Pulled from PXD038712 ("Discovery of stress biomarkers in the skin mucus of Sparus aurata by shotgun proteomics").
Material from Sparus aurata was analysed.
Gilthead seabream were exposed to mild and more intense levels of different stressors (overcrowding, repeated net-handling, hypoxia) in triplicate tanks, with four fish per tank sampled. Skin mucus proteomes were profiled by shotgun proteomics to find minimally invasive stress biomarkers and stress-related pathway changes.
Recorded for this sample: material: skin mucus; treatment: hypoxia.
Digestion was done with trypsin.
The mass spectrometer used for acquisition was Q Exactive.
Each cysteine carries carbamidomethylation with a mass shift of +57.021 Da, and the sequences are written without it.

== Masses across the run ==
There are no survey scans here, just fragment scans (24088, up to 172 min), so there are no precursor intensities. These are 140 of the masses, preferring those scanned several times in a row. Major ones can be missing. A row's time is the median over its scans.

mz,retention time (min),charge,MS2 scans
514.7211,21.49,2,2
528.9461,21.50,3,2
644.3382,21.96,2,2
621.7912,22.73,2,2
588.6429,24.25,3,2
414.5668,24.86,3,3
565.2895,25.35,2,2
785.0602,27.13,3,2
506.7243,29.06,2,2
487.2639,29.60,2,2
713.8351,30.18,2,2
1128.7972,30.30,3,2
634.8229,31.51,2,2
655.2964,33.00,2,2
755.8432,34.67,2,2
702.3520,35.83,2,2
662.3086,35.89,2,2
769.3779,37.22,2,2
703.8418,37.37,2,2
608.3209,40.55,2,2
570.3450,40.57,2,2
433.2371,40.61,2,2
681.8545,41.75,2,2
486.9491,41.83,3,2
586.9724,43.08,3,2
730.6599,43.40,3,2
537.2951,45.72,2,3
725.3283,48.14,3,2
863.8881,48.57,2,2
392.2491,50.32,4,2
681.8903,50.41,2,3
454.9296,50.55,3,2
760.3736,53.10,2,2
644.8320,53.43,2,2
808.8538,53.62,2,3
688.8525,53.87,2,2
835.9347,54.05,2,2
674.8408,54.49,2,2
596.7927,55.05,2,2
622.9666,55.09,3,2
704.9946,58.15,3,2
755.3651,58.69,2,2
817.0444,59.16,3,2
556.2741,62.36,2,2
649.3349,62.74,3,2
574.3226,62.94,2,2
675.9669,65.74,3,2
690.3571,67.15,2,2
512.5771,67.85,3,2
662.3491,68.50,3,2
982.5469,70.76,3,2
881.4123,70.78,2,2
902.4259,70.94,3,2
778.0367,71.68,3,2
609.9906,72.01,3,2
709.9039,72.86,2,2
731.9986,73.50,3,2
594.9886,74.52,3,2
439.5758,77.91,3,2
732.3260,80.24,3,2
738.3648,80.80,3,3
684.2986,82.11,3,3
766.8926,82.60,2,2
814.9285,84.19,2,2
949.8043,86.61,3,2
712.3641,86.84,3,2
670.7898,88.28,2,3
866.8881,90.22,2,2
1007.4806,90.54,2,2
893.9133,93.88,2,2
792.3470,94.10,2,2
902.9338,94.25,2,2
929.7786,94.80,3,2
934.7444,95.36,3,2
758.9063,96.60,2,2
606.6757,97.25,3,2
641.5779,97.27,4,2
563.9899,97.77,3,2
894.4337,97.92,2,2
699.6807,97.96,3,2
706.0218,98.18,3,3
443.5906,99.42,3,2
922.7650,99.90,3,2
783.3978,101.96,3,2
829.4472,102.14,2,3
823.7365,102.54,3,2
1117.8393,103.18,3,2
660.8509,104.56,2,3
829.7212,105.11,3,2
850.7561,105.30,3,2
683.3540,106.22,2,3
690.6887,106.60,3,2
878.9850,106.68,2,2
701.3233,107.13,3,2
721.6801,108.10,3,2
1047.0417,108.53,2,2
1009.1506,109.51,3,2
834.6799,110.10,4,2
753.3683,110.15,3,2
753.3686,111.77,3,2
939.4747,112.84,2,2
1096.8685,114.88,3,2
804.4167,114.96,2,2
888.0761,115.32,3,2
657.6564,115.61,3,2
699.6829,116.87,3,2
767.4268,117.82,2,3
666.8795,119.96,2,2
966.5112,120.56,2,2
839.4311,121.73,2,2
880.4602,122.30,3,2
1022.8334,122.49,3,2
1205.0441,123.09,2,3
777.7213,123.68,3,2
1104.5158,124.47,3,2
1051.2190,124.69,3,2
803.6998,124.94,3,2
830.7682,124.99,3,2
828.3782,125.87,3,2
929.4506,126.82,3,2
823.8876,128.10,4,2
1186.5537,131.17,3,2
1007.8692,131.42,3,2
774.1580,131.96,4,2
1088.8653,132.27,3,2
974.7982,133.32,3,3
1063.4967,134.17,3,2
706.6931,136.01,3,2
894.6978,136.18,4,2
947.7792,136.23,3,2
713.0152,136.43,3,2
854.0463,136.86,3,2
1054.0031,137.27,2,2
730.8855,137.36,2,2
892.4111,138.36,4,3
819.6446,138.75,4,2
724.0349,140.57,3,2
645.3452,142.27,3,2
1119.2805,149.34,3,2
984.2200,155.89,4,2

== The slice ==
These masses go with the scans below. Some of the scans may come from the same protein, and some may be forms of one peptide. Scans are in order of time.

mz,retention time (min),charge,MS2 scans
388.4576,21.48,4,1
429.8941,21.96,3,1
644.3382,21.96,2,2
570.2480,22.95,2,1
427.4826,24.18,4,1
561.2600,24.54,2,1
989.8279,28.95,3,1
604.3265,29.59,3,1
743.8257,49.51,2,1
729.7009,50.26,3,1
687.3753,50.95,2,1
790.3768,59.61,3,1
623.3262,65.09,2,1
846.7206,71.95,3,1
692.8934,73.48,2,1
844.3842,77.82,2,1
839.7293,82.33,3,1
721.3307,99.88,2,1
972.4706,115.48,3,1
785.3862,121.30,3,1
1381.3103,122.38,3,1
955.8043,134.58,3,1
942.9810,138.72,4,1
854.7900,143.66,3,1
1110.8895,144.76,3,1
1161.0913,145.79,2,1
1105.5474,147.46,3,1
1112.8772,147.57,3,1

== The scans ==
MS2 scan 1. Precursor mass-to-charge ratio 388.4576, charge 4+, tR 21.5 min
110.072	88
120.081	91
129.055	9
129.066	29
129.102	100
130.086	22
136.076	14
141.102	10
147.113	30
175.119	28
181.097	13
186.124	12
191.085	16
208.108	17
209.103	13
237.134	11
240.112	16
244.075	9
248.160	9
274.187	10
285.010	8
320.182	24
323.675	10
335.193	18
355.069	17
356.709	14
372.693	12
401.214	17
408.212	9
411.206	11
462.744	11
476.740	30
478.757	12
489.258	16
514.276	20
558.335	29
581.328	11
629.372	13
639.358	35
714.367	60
Leading candidate: QPAPPRDAHFVSTK
Estimated confidence: 0.90
From: Large ribosomal subunit protein eL21 (RPL21, A0A671TYS8)
Annotated peaks: y1 (147.113), y2 (248.160), y3 (335.193), y5 (581.328), y1-H2O (129.102), y1-NH3 (130.086), b2-H2O (208.108), b7-H2O++ (372.693), b8-H2O++ (408.212), b9-H2O++ (476.740), imm H (110.072), imm F (120.081)

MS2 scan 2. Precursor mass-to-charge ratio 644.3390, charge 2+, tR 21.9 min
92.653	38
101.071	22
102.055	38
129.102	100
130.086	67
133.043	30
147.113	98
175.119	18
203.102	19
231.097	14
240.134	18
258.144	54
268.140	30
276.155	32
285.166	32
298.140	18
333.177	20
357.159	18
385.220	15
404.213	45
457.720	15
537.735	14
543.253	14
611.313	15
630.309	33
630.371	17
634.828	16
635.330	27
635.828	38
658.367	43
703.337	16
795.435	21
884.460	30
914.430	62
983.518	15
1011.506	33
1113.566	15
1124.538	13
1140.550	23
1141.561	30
Leading candidate: QRPLYPEAGEK
Estimated confidence: 0.99
From: Cell division control protein 42 homolog (cdc42l, A0A671YAL5)
Annotated peaks: y1 (147.113), y2 (276.155), y3 (333.177), y4 (404.213), y6 (630.309), b2 (285.166), b5 (658.367), b7 (884.460), b10 (1141.561), y1-H2O (129.102), y1-NH3 (130.086), y2-H2O (258.144), b2-NH3 (268.140), b10-NH3 (1124.538), a1 (101.071), a5 (630.371), a10 (1113.566), precursor-H2O++ (635.330), precursor-NH3++ (635.828), int PEA (298.140), imm E (102.055)

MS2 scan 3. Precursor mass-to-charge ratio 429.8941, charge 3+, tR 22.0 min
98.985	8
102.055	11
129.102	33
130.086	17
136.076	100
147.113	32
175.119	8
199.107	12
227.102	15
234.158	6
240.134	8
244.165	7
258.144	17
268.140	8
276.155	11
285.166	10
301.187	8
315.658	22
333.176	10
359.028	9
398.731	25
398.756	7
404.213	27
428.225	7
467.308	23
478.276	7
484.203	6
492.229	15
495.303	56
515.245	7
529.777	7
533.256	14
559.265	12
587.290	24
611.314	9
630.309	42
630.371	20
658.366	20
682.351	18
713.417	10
The same neutral mass as scan 2, at another charge and at about the same time. Shared peaks include scan 2's b2, b5, y1, y2, y3, y4 and y6.
Leading candidate: QRPLYPEAGEK
Estimated confidence: 0.99
From: Cell division control protein 42 homolog (cdc42l, A0A671YAL5)
Annotated peaks: y1 (147.113), y2 (276.155), y3 (333.176), y4 (404.213), y5 (533.256), y6 (630.309), y6++ (315.658), b2 (285.166), b4 (495.303), b5 (658.366), y1-H2O (129.102), y1-NH3 (130.086), y2-H2O (258.144), y5-H2O (515.245), b2-NH3 (268.140), b4-NH3 (478.276), a4 (467.308), a5 (630.371), int PE-CO (199.107), int PE (227.102), int PEAGE (484.203), imm E (102.055), imm Y (136.076)

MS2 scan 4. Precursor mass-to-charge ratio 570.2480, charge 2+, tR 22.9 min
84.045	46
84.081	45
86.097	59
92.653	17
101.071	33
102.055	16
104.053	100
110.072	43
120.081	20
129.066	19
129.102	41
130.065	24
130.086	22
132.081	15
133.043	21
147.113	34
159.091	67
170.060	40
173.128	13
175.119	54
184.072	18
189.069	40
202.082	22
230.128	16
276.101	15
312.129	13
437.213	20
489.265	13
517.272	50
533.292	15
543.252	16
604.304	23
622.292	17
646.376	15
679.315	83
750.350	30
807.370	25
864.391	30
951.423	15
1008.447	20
Leading candidate: MGSGGAGGQFDR
Estimated confidence: 0.99
From: Heterogeneous nuclear ribonucleoprotein M (HNRNPM, A0A671YYM3)
Annotated peaks: y1 (175.119), y3 (437.213), y5 (622.292), y6 (679.315), y7 (750.350), y8 (807.370), y9 (864.391), y10 (951.423), y11 (1008.447), b2 (189.069), b3 (276.101), int GSG-H2O (184.072), int GSG (202.082), imm Q-NH3 (84.045), imm Q (101.071), imm M (104.053), imm F (120.081)

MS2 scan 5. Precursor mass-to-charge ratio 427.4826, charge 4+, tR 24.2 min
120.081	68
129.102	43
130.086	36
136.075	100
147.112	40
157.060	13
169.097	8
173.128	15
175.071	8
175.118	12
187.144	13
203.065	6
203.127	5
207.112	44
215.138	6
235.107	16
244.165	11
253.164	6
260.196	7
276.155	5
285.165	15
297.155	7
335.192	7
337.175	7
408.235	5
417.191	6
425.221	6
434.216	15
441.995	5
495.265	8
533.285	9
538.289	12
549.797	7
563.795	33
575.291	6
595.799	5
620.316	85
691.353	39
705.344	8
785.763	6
Leading candidate: RQPAPPRDAHFVSTK
Estimated confidence: 0.90
From: Large ribosomal subunit protein eL21 (RPL21, A0A671TYS8)
Annotated peaks: y1 (147.112), y3 (335.192), b2 (285.165), b9++ (495.265), b10++ (563.795), b11+++ (425.221), y1-H2O (129.102), y1-NH3 (130.086), b5-NH3 (533.285), int QPA (297.155), imm F (120.081)

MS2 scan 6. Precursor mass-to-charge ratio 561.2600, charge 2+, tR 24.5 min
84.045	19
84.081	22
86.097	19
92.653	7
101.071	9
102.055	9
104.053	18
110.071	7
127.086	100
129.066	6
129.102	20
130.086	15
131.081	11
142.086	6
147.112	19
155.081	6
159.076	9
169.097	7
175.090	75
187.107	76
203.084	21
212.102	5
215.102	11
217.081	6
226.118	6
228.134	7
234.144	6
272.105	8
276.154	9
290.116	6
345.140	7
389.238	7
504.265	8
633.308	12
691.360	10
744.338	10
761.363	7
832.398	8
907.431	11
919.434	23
Leading candidate: AMSAQEDLEK
Estimated confidence: 0.99
From: a variant or close relative of Moesin a (MSN, A0A671WQX7)
Annotated peaks: y1 (147.112), y2 (276.154), y3 (389.238), y4 (504.265), y5 (633.308), y6 (761.363), y7 (832.398), y8 (919.434), b2 (203.084), b3 (290.116), y1-H2O (129.102), y1-NH3 (130.086), y6-NH3 (744.338), b3-H2O (272.105), a2 (175.090), int SA-CO (131.081), int SA (159.076), imm E-H2O (84.045), imm K-NH3 (84.081), imm L/I (86.097), imm Q (101.071), imm E (102.055), imm M (104.053)

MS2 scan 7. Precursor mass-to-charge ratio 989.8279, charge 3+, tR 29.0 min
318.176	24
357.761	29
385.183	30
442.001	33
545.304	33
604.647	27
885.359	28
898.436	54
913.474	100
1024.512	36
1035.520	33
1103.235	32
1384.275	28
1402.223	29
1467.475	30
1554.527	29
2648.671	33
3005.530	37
Leading candidate: VGQQQQQTPPPPQQQQQQPAAEGAVNGK
Estimated confidence: 0.60
Alternative assignments: anything else (0.40)
From: Heterogeneous nuclear ribonucleoprotein M (HNRNPM, A0A671YYM3), if the peptide is right
Annotated peaks: y3 (318.176), y6 (545.304), y10 (913.474), y20++ (1035.520), b8 (898.436), y11-NH3 (1024.512), int QQQ (385.183)

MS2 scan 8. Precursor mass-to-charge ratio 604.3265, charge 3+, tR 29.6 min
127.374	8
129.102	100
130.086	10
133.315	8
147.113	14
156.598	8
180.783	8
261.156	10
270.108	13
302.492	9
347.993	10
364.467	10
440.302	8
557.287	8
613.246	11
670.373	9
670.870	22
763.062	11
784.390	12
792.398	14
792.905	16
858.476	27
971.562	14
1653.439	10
Leading candidate: VKEDPDGVIAQREINK
Estimated confidence: 0.90
From: Heterogeneous nuclear ribonucleoprotein M (HNRNPM, A0A671YYM3)
Annotated peaks: y1 (147.113), y2 (261.156), y7 (858.476), y8 (971.562), y12++ (670.373), y14++ (792.398), y1-H2O (129.102), y1-NH3 (130.086), int PDG (270.108), y14++ isotope (792.905)

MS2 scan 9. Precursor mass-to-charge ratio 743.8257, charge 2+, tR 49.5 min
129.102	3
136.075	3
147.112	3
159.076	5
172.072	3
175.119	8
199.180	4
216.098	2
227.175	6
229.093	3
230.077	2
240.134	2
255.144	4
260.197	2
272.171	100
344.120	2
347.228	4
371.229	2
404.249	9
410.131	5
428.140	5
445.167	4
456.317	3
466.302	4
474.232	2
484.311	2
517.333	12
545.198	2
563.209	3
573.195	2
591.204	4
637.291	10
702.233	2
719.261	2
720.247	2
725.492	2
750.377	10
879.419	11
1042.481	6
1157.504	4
Leading candidate: TGGNDYEIYSDPR
Estimated confidence: 0.99
From: Phosphomannomutase (PMM2, A0A671UVY5)
Annotated peaks: y1 (175.119), y2 (272.171), y4 (474.232), y5 (637.291), y6 (750.377), y7 (879.419), y8 (1042.481), y9 (1157.504), b2 (159.076), b3 (216.098), b5 (445.167), y2-NH3 (255.144), b5-NH3 (428.140), b6-NH3 (591.204), b7-H2O (719.261), b7-NH3 (720.247), int GN (172.072), int GGN (229.093), int ND (230.077), int GGND (344.120), imm Y (136.075)

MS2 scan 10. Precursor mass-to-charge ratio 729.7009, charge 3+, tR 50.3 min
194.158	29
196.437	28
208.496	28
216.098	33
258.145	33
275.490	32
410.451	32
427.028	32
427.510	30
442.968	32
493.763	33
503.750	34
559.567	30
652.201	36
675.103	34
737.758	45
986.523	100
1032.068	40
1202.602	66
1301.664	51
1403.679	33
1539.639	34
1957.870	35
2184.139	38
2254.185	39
Leading candidate: SQSAEAAAVAVSEPVDSRDVAK
Estimated confidence: 0.60
Alternative assignments: anything else (0.40)
From: Protein deacetylase HDAC6 (hdac6, A0A671XG12), if the peptide is right
Annotated peaks: y9 (986.523), y9++ (493.763), y11 (1202.602), y12 (1301.664), b2 (216.098), int AVS (258.145)

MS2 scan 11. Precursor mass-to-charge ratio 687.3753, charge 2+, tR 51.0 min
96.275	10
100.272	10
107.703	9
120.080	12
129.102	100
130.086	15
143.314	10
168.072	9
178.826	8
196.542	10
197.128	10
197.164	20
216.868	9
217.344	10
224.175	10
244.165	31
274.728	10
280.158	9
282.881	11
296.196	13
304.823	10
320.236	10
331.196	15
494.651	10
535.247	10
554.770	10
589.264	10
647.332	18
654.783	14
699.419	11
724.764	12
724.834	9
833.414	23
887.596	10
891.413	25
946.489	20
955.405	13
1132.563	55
Leading candidate: KLGELWSTQSPK
Estimated confidence: 0.99
From: High mobility group protein B2 (HMGB2, A0A671UQI4)
Annotated peaks: y2 (244.165), y3 (331.196), y6 (647.332), y7 (833.414), y8 (946.489), y10 (1132.563), y1-H2O (129.102), y1-NH3 (130.086), b2-H2O (224.175)

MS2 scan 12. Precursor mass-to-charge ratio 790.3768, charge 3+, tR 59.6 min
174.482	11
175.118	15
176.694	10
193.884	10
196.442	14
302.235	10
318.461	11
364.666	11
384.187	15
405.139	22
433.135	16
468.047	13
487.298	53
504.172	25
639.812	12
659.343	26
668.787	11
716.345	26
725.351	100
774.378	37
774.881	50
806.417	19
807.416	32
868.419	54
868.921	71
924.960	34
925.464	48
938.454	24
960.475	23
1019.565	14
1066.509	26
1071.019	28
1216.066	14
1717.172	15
Leading candidate: NN[Deamidated]GYAISTPTNEQYRGDGIAAR
Estimated confidence: 0.80
Alternative assignments: anything else (0.20)
From: 2-oxoisovalerate dehydrogenase subunit alpha (BCKDHA, A0A671XLX9), if the peptide is right
Annotated peaks: y1 (175.118), y5 (487.298), y7 (659.343), y14++ (774.378), y16++ (868.419), y17++ (924.960), y18++ (960.475), b4-NH3 (433.135), b5-NH3 (504.172), y14++ isotope (774.881), y16++ isotope (868.921), y17++ isotope (925.464)

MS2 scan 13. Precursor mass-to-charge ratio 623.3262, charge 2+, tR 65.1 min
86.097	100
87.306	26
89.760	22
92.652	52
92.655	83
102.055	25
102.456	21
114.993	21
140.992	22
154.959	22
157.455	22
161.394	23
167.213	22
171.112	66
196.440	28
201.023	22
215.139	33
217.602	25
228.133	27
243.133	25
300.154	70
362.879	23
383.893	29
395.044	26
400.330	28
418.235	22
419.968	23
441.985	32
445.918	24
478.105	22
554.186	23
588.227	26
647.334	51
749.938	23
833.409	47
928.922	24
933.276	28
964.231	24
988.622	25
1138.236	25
Leading candidate: LGELWSTQSPK
Estimated confidence: 0.90
From: High mobility group protein B2 (HMGB2, A0A671UQI4)
Annotated peaks: y6 (647.334), y7 (833.409), b2 (171.112), b3 (300.154), imm L/I (86.097), imm E (102.055)

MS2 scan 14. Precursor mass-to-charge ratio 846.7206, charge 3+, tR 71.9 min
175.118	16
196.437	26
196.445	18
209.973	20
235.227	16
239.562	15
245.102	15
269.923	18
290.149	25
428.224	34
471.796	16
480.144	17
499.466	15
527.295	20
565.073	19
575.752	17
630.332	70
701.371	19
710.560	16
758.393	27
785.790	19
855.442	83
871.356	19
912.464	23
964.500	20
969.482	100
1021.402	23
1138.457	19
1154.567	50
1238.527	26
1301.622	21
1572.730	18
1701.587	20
Leading candidate: SADMDRGFVGNSFGGAGGPGAGGNNIR
Estimated confidence: 0.90
From: Heterogeneous nuclear ribonucleoprotein M (HNRNPM, A0A671YYM3)
Annotated peaks: y1 (175.118), y6 (630.332), y7 (701.371), y8 (758.393), y9 (855.442), y9++ (428.224), y10 (912.464), y11 (969.482), y14 (1154.567), y15 (1301.622), b11++ (575.752)

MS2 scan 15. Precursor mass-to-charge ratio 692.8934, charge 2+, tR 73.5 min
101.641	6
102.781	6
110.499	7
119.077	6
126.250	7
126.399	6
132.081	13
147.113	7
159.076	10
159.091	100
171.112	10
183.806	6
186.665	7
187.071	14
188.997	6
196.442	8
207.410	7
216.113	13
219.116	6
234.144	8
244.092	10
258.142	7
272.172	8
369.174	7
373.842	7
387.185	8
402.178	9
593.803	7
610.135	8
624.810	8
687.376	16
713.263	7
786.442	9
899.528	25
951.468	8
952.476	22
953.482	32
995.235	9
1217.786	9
Leading candidate: AVESVLVSSQLPR
Estimated confidence: 0.99
From: AP-3 complex subunit mu-2 (AP3M2, A0A671Y9B6)
Annotated peaks: y2 (272.172), y6 (687.376), y7 (786.442), y8 (899.528), b2 (171.112), b4 (387.185), b4-H2O (369.174)

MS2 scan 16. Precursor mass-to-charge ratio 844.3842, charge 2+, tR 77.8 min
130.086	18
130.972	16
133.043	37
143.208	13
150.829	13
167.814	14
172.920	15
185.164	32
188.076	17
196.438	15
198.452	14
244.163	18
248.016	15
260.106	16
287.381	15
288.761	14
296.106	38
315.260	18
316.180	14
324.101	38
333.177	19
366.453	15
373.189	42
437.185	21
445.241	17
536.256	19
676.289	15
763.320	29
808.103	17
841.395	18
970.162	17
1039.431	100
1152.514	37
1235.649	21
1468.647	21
Leading candidate: LVCYIFESNNDGEK
Estimated confidence: 0.90
From: DCC-interacting protein 13-alpha (APPL1, A0A671X9V0)
Annotated peaks: y3 (333.177), y6 (676.289), y7 (763.320), y9 (1039.431), y10 (1152.514), b3 (373.189), b4 (536.256), y1-NH3 (130.086), a2 (185.164), int CYI (437.185), imm C(cam) (133.043)

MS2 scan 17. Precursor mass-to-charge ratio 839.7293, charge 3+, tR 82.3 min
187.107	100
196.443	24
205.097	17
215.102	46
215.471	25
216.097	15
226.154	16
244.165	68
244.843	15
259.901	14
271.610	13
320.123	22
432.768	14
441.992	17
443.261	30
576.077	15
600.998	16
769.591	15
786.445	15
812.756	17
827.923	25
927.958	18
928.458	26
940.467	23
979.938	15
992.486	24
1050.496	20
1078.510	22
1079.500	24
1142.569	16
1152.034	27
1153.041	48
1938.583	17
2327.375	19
Leading candidate: DVFGDEAETGAVRETPDLGDGAAPK
Estimated confidence: 0.90
From: U4/U6 small nuclear ribonucleoprotein Prp3 (PRPF3, A0A671WNI9)
Annotated peaks: y2 (244.165), y5 (443.261), y10 (940.467), y17++ (827.923), y19++ (927.958), y20++ (992.486), y22++ (1078.510), y23++ (1152.034), b2 (215.102), y2-H2O (226.154), a2 (187.107), int FG (205.097), int FGD (320.123), y19++ isotope (928.458)

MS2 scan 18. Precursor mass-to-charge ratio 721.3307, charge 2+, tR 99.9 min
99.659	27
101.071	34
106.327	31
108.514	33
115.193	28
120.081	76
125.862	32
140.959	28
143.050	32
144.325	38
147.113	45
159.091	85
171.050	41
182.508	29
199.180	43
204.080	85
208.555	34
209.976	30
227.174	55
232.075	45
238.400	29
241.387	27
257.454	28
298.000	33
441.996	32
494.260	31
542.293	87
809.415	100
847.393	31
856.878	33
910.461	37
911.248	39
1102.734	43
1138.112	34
Leading candidate: CAWNTPAFFAEK
Estimated confidence: 0.90
From: Annexin (LOC115592787, A0A671XRZ8)
Annotated peaks: y1 (147.113), y4 (494.260), y7 (809.415), y8 (910.461), b2 (232.075), a2 (204.080), imm F (120.081), imm W (159.091)

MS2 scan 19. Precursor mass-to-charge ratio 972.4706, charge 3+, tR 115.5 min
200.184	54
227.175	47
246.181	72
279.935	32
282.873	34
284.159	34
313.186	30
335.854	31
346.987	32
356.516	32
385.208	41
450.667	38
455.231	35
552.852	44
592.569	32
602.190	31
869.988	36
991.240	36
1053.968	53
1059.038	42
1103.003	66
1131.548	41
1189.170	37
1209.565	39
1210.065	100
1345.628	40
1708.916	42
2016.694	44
Leading candidate: ILGDVGGVVMANACGPCIGQWDRQDVK
Estimated confidence: 0.60
Alternative assignments: anything else (0.40)
From: Aconitate hydratase, mitochondrial (ACO2, A0A671U1I2), if the peptide is right
Annotated peaks: y2 (246.181), y9 (1131.548), y19++ (1103.003), y22++ (1209.565), b2 (227.175), int VGGV (313.186), int LGDV (385.208), y22++ isotope (1210.065)

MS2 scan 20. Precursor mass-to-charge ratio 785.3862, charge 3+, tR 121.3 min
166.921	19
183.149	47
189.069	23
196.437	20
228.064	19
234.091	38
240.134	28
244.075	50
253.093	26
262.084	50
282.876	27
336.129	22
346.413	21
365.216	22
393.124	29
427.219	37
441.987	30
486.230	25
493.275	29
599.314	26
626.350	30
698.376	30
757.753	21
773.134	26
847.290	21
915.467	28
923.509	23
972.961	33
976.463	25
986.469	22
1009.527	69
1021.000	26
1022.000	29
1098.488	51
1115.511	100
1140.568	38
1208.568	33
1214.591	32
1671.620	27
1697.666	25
Leading candidate: QRFPLGGDDEVMSSTLQQFAK
Estimated confidence: 0.90
From: DCC-interacting protein 13-alpha (APPL1, A0A671X9V0)
Annotated peaks: y3 (365.216), y4 (493.275), y9 (1009.527), y10 (1140.568), b9 (986.469), b10 (1115.511), b11 (1214.591), b8-H2O++ (427.219), b10-NH3 (1098.488)

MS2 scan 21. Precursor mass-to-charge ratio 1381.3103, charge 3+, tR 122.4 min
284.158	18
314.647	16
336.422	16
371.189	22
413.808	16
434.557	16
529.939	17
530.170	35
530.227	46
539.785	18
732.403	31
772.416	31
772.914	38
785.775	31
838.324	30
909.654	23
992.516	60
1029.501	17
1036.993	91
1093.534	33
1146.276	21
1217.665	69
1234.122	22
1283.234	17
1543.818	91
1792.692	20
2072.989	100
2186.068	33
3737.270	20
Leading candidate: SSPVSMDYSNFGTAACPAIIPDDSDPASAPKPYPQFVGGK
Estimated confidence: 0.60
Alternative assignments: anything else (0.40)
From: Aldehyde dehydrogenase 16 family, member A1 (aldh16a1, A0A671X9Q7), if the peptide is right
Annotated peaks: y7 (732.403), y9 (992.516), y11 (1217.665), y15 (1543.818), y15++ (772.416), y20 (2072.989), y20++ (1036.993), y21 (2186.068), y21++ (1093.534), y24++ (1234.122), b4 (371.189), int SPV (284.158), int PDDSD (530.170), int PVSMD (530.227), y15++ isotope (772.914)

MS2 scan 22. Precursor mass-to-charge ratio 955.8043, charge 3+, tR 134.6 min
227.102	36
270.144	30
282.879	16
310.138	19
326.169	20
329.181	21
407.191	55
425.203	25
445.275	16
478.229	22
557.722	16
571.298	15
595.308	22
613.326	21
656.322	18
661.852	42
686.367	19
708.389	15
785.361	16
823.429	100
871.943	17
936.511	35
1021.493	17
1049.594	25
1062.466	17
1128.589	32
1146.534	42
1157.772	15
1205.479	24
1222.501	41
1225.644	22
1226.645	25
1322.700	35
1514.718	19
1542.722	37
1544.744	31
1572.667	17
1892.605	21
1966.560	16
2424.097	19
Leading candidate: EAILNDENYCPPETAVLLGSYAVQAK
Estimated confidence: 0.90
From: a variant or close relative of Moesin a (MSN, A0A671WQX7)
Annotated peaks: y4 (445.275), y8 (823.429), y9 (936.511), y10 (1049.594), b6 (656.322), b7 (785.361), b9 (1062.466), b10 (1222.501), y3-NH3 (329.181), b10-NH3 (1205.479), int PPET (425.203), int PPETAV (595.308)

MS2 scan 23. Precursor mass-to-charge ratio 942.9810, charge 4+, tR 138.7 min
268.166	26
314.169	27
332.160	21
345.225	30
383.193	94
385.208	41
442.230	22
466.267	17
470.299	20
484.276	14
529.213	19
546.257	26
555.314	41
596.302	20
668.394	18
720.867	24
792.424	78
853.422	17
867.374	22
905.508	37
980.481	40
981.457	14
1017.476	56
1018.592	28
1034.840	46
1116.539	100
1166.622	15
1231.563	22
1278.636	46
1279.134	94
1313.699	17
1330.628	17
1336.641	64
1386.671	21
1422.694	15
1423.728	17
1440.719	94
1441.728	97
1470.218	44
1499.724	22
Leading candidate: AIAELGIYPAVDPLDSTSRIMDPNIVGAEHYDVAR
Estimated confidence: 0.60
Alternative assignments: anything else (0.40)
From: ATP synthase subunit beta (ATP5F1B, A0A671YXY2), if the peptide is right
Annotated peaks: y3 (345.225), y9 (1017.476), y10 (1116.539), y13 (1440.719), y13++ (720.867), y23++ (1278.636), b4 (385.208), b6 (555.314), b7 (668.394), y13-H2O (1422.694), int PAV (268.166), int IAE (314.169), int YPA (332.160), int PAVD (383.193), y23++ isotope (1279.134), y13 isotope (1441.728)

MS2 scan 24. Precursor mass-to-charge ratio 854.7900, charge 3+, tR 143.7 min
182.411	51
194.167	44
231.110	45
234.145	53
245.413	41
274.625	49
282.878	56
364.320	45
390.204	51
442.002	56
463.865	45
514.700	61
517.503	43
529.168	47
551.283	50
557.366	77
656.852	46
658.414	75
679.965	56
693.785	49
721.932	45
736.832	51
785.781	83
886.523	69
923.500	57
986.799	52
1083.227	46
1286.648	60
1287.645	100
Leading candidate: LKPNPELMFTDVYQEVTPLLSK
Estimated confidence: 0.90
From: 2-oxoisovalerate dehydrogenase subunit alpha (BCKDHA, A0A671XLX9)
Annotated peaks: y2 (234.145), y5 (557.366), y6 (658.414), y8 (886.523), b8 (923.500), b11 (1286.648), int PNPEL (551.283)

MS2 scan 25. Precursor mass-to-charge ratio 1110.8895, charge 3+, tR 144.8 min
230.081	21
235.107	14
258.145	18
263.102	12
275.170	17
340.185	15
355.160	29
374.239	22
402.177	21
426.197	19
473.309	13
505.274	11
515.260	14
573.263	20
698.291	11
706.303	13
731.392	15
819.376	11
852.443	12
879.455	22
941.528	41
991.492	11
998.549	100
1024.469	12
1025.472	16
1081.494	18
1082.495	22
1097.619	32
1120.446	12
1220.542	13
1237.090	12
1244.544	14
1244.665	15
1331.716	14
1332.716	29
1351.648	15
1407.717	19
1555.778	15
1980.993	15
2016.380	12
Leading candidate: GFQSILGGEYDALPEQAFYM[Oxidation]VGPIEEVVQK
Estimated confidence: 0.90
From: ATP synthase subunit beta (ATP5F1B, A0A671YXY2)
Annotated peaks: y2 (275.170), y3 (374.239), y4 (473.309), y6 (731.392), y8 (941.528), y9 (998.549), y10 (1097.619), y12 (1407.717), b13 (1351.648), y2-NH3 (258.145), b4-H2O (402.177), b5-H2O (515.260), int LPE (340.185), int PEQ (355.160), int PEQA (426.197), int PEQAF (573.263)

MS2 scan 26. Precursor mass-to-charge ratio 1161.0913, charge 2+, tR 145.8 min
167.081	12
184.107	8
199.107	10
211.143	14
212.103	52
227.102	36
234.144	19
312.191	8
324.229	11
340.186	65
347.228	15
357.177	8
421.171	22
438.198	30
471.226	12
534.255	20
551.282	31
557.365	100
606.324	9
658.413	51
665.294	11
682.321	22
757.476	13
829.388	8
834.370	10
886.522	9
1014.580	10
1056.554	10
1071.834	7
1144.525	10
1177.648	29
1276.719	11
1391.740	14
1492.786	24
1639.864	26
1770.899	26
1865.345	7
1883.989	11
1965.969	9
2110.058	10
Against scan 24, this peptide measures about 241.18 Da lighter. Shared peaks include that scan's y2, y5, y6 and y8. Moved by the same mass: that scan's b8 to 682.321 (b6 here).
Leading candidate: PNPELMFTDVYQEVTPLLSK
Estimated confidence: 0.98
From: 2-oxoisovalerate dehydrogenase subunit alpha (BCKDHA, A0A671XLX9)
Annotated peaks: y2 (234.144), y3 (347.228), y5 (557.365), y6 (658.413), y7 (757.476), y8 (886.522), y9 (1014.580), y10 (1177.648), y11 (1276.719), y12 (1391.740), y13 (1492.786), y14 (1639.864), y15 (1770.899), y16 (1883.989), y18 (2110.058), b2 (212.103), b4 (438.198), b5 (551.282), b6 (682.321), b7 (829.388), b10 (1144.525), b4-NH3 (421.171), b5-NH3 (534.255), b6-NH3 (665.294), a2 (184.107), int TP (199.107), int PL (211.143), int PE (227.102), int TPL (312.191), int PLL (324.229), int PEL (340.186), int QEV (357.177), int PELM (471.226)

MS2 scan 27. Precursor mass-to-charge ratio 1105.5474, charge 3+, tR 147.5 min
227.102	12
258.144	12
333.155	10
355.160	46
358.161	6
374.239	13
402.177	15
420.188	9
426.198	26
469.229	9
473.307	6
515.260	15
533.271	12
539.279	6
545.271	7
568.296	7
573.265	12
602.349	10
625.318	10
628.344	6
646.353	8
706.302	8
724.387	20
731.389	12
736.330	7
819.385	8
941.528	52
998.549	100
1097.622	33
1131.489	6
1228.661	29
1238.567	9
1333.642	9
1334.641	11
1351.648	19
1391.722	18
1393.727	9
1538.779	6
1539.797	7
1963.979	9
Relative to scan 25, this peptide measures about 16.03 Da lighter. Shared peaks include that scan's b13, y3, y4, y6, y8, y9 and y10. Moved by the same mass: scan 25's y12 to 1391.722.
Leading candidate: GFQSILGGEYDALPEQAFYMVGPIEEVVQK
Estimated confidence: 0.99
From: ATP synthase subunit beta (ATP5F1B, A0A671YXY2)
Annotated peaks: y3 (374.239), y4 (473.307), y5 (602.349), y6 (731.389), y8 (941.528), y9 (998.549), y10 (1097.622), y11 (1228.661), y12 (1391.722), y13 (1538.779), y17 (1963.979), b3 (333.155), b4 (420.188), b5 (533.271), b6 (646.353), b12 (1238.567), b13 (1351.648), y2-NH3 (258.144), b4-H2O (402.177), b5-H2O (515.260), b6-H2O (628.344), b13-H2O (1333.642), int PE (227.102), int PEQ (355.160), int EEV (358.161), int PEQA (426.198), int PIEE (469.229), int PIEEV (568.296), int PEQAF (573.265), int PEQAFY (736.330), b13-H2O isotope (1334.641)

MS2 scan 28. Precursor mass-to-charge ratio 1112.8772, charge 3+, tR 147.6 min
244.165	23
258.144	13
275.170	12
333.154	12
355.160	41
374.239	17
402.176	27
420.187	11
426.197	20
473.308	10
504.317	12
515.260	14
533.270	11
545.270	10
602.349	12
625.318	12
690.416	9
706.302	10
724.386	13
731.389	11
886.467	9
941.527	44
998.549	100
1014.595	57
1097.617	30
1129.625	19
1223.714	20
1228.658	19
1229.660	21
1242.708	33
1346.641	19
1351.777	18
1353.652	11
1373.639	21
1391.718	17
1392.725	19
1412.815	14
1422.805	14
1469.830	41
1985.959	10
Leading candidate: GFQSILGGEYDALPEQAFYMVGPIEEVVQK + a sodium ion in place of a proton (+21.982 Da) (site open)
Estimated confidence: 0.40
Alternative assignments: anything else (0.60)
From: ATP synthase subunit beta (ATP5F1B, A0A671YXY2), if the peptide is right
Annotated peaks: y2 (275.170), y3 (374.239), y4 (473.308), y5 (602.349), y6 (731.389), y8 (941.527), y9 (998.549), y10 (1097.617), y11 (1228.658), y12 (1391.718), y17 (1985.959), b3 (333.154), b4 (420.187), b5 (533.270), y2-NH3 (258.144), b4-H2O (402.176), b5-H2O (515.260), y11 isotope (1229.660), y12 isotope (1392.725)

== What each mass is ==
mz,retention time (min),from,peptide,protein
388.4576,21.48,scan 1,QPAPPRDAHFVSTK,RPL21
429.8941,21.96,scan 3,QRPLYPEAGEK,cdc42l
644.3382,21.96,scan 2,QRPLYPEAGEK,cdc42l
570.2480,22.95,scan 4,MGSGGAGGQFDR,HNRNPM
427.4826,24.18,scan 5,RQPAPPRDAHFVSTK,RPL21
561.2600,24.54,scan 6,AMSAQEDLEK,a variant or close relative of MSN
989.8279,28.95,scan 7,VGQQQQQTPPPPQQQQQQPAAEGAVNGK (uncertain),"HNRNPM, if the peptide is right"
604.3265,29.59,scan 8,VKEDPDGVIAQREINK,HNRNPM
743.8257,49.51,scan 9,TGGNDYEIYSDPR,PMM2
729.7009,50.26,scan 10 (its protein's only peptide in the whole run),SQSAEAAAVAVSEPVDSRDVAK (uncertain),"hdac6, if the peptide is right (rests on one peptide)"
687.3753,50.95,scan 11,KLGELWSTQSPK,HMGB2
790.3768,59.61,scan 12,NN[Deamidated]GYAISTPTNEQYRGDGIAAR (uncertain),"BCKDHA, if the peptide is right"
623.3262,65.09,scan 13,LGELWSTQSPK,HMGB2
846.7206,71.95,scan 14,SADMDRGFVGNSFGGAGGPGAGGNNIR,HNRNPM
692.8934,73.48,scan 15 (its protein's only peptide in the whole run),AVESVLVSSQLPR,AP3M2 (rests on one peptide)
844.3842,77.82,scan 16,LVCYIFESNNDGEK,APPL1
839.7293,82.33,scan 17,DVFGDEAETGAVRETPDLGDGAAPK,PRPF3
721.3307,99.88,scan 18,CAWNTPAFFAEK,Annexin (A0A671XRZ8)
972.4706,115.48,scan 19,ILGDVGGVVMANACGPCIGQWDRQDVK (uncertain),"ACO2, if the peptide is right"
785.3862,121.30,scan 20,QRFPLGGDDEVMSSTLQQFAK,APPL1
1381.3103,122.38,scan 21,SSPVSMDYSNFGTAACPAIIPDDSDPASAPKPYPQFVGGK (uncertain),"aldh16a1, if the peptide is right"
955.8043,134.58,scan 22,EAILNDENYCPPETAVLLGSYAVQAK,a variant or close relative of MSN
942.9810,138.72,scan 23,AIAELGIYPAVDPLDSTSRIMDPNIVGAEHYDVAR (uncertain),"ATP5F1B, if the peptide is right"
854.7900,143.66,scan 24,LKPNPELMFTDVYQEVTPLLSK,BCKDHA
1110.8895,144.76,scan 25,GFQSILGGEYDALPEQAFYM[Oxidation]VGPIEEVVQK,ATP5F1B
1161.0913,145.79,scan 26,PNPELMFTDVYQEVTPLLSK,BCKDHA
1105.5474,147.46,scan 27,GFQSILGGEYDALPEQAFYMVGPIEEVVQK,ATP5F1B
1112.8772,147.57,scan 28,GFQSILGGEYDALPEQAFYMVGPIEEVVQK + a sodium ion in place of a proton (+21.982 Da) (site open) (only a guess),"ATP5F1B, if the peptide is right"

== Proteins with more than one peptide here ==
- Scans 1 and 5: 2 peptides of Large ribosomal subunit protein eL21 (RPL21, A0A671TYS8). These scans cover residues 130-144 of its 160 residues.
- Scans 4, 8 and 14: 3 peptides of Heterogeneous nuclear ribonucleoprotein M (HNRNPM, A0A671YYM3). These scans cover residues 144-159 and 584-622 of its 702 residues. Scan 7 may belong here too.
- Scans 6 and 22: 2 peptides of Moesin a (MSN, A0A671WQX7) or of its close relatives.
- Scans 11 and 13: 2 peptides of High mobility group protein B2 (HMGB2, A0A671UQI4). These scans cover residues 128-139 of its 216 residues.
- Scans 16 and 20: 2 peptides of DCC-interacting protein 13-alpha (APPL1, A0A671X9V0). These scans cover residues 71-91 and 598-611 of its 708 residues.
- Scans 24 and 26: 2 peptides of 2-oxoisovalerate dehydrogenase subunit alpha (BCKDHA, A0A671XLX9). These scans cover residues 402-423 of its 446 residues. Scan 12 may belong here too.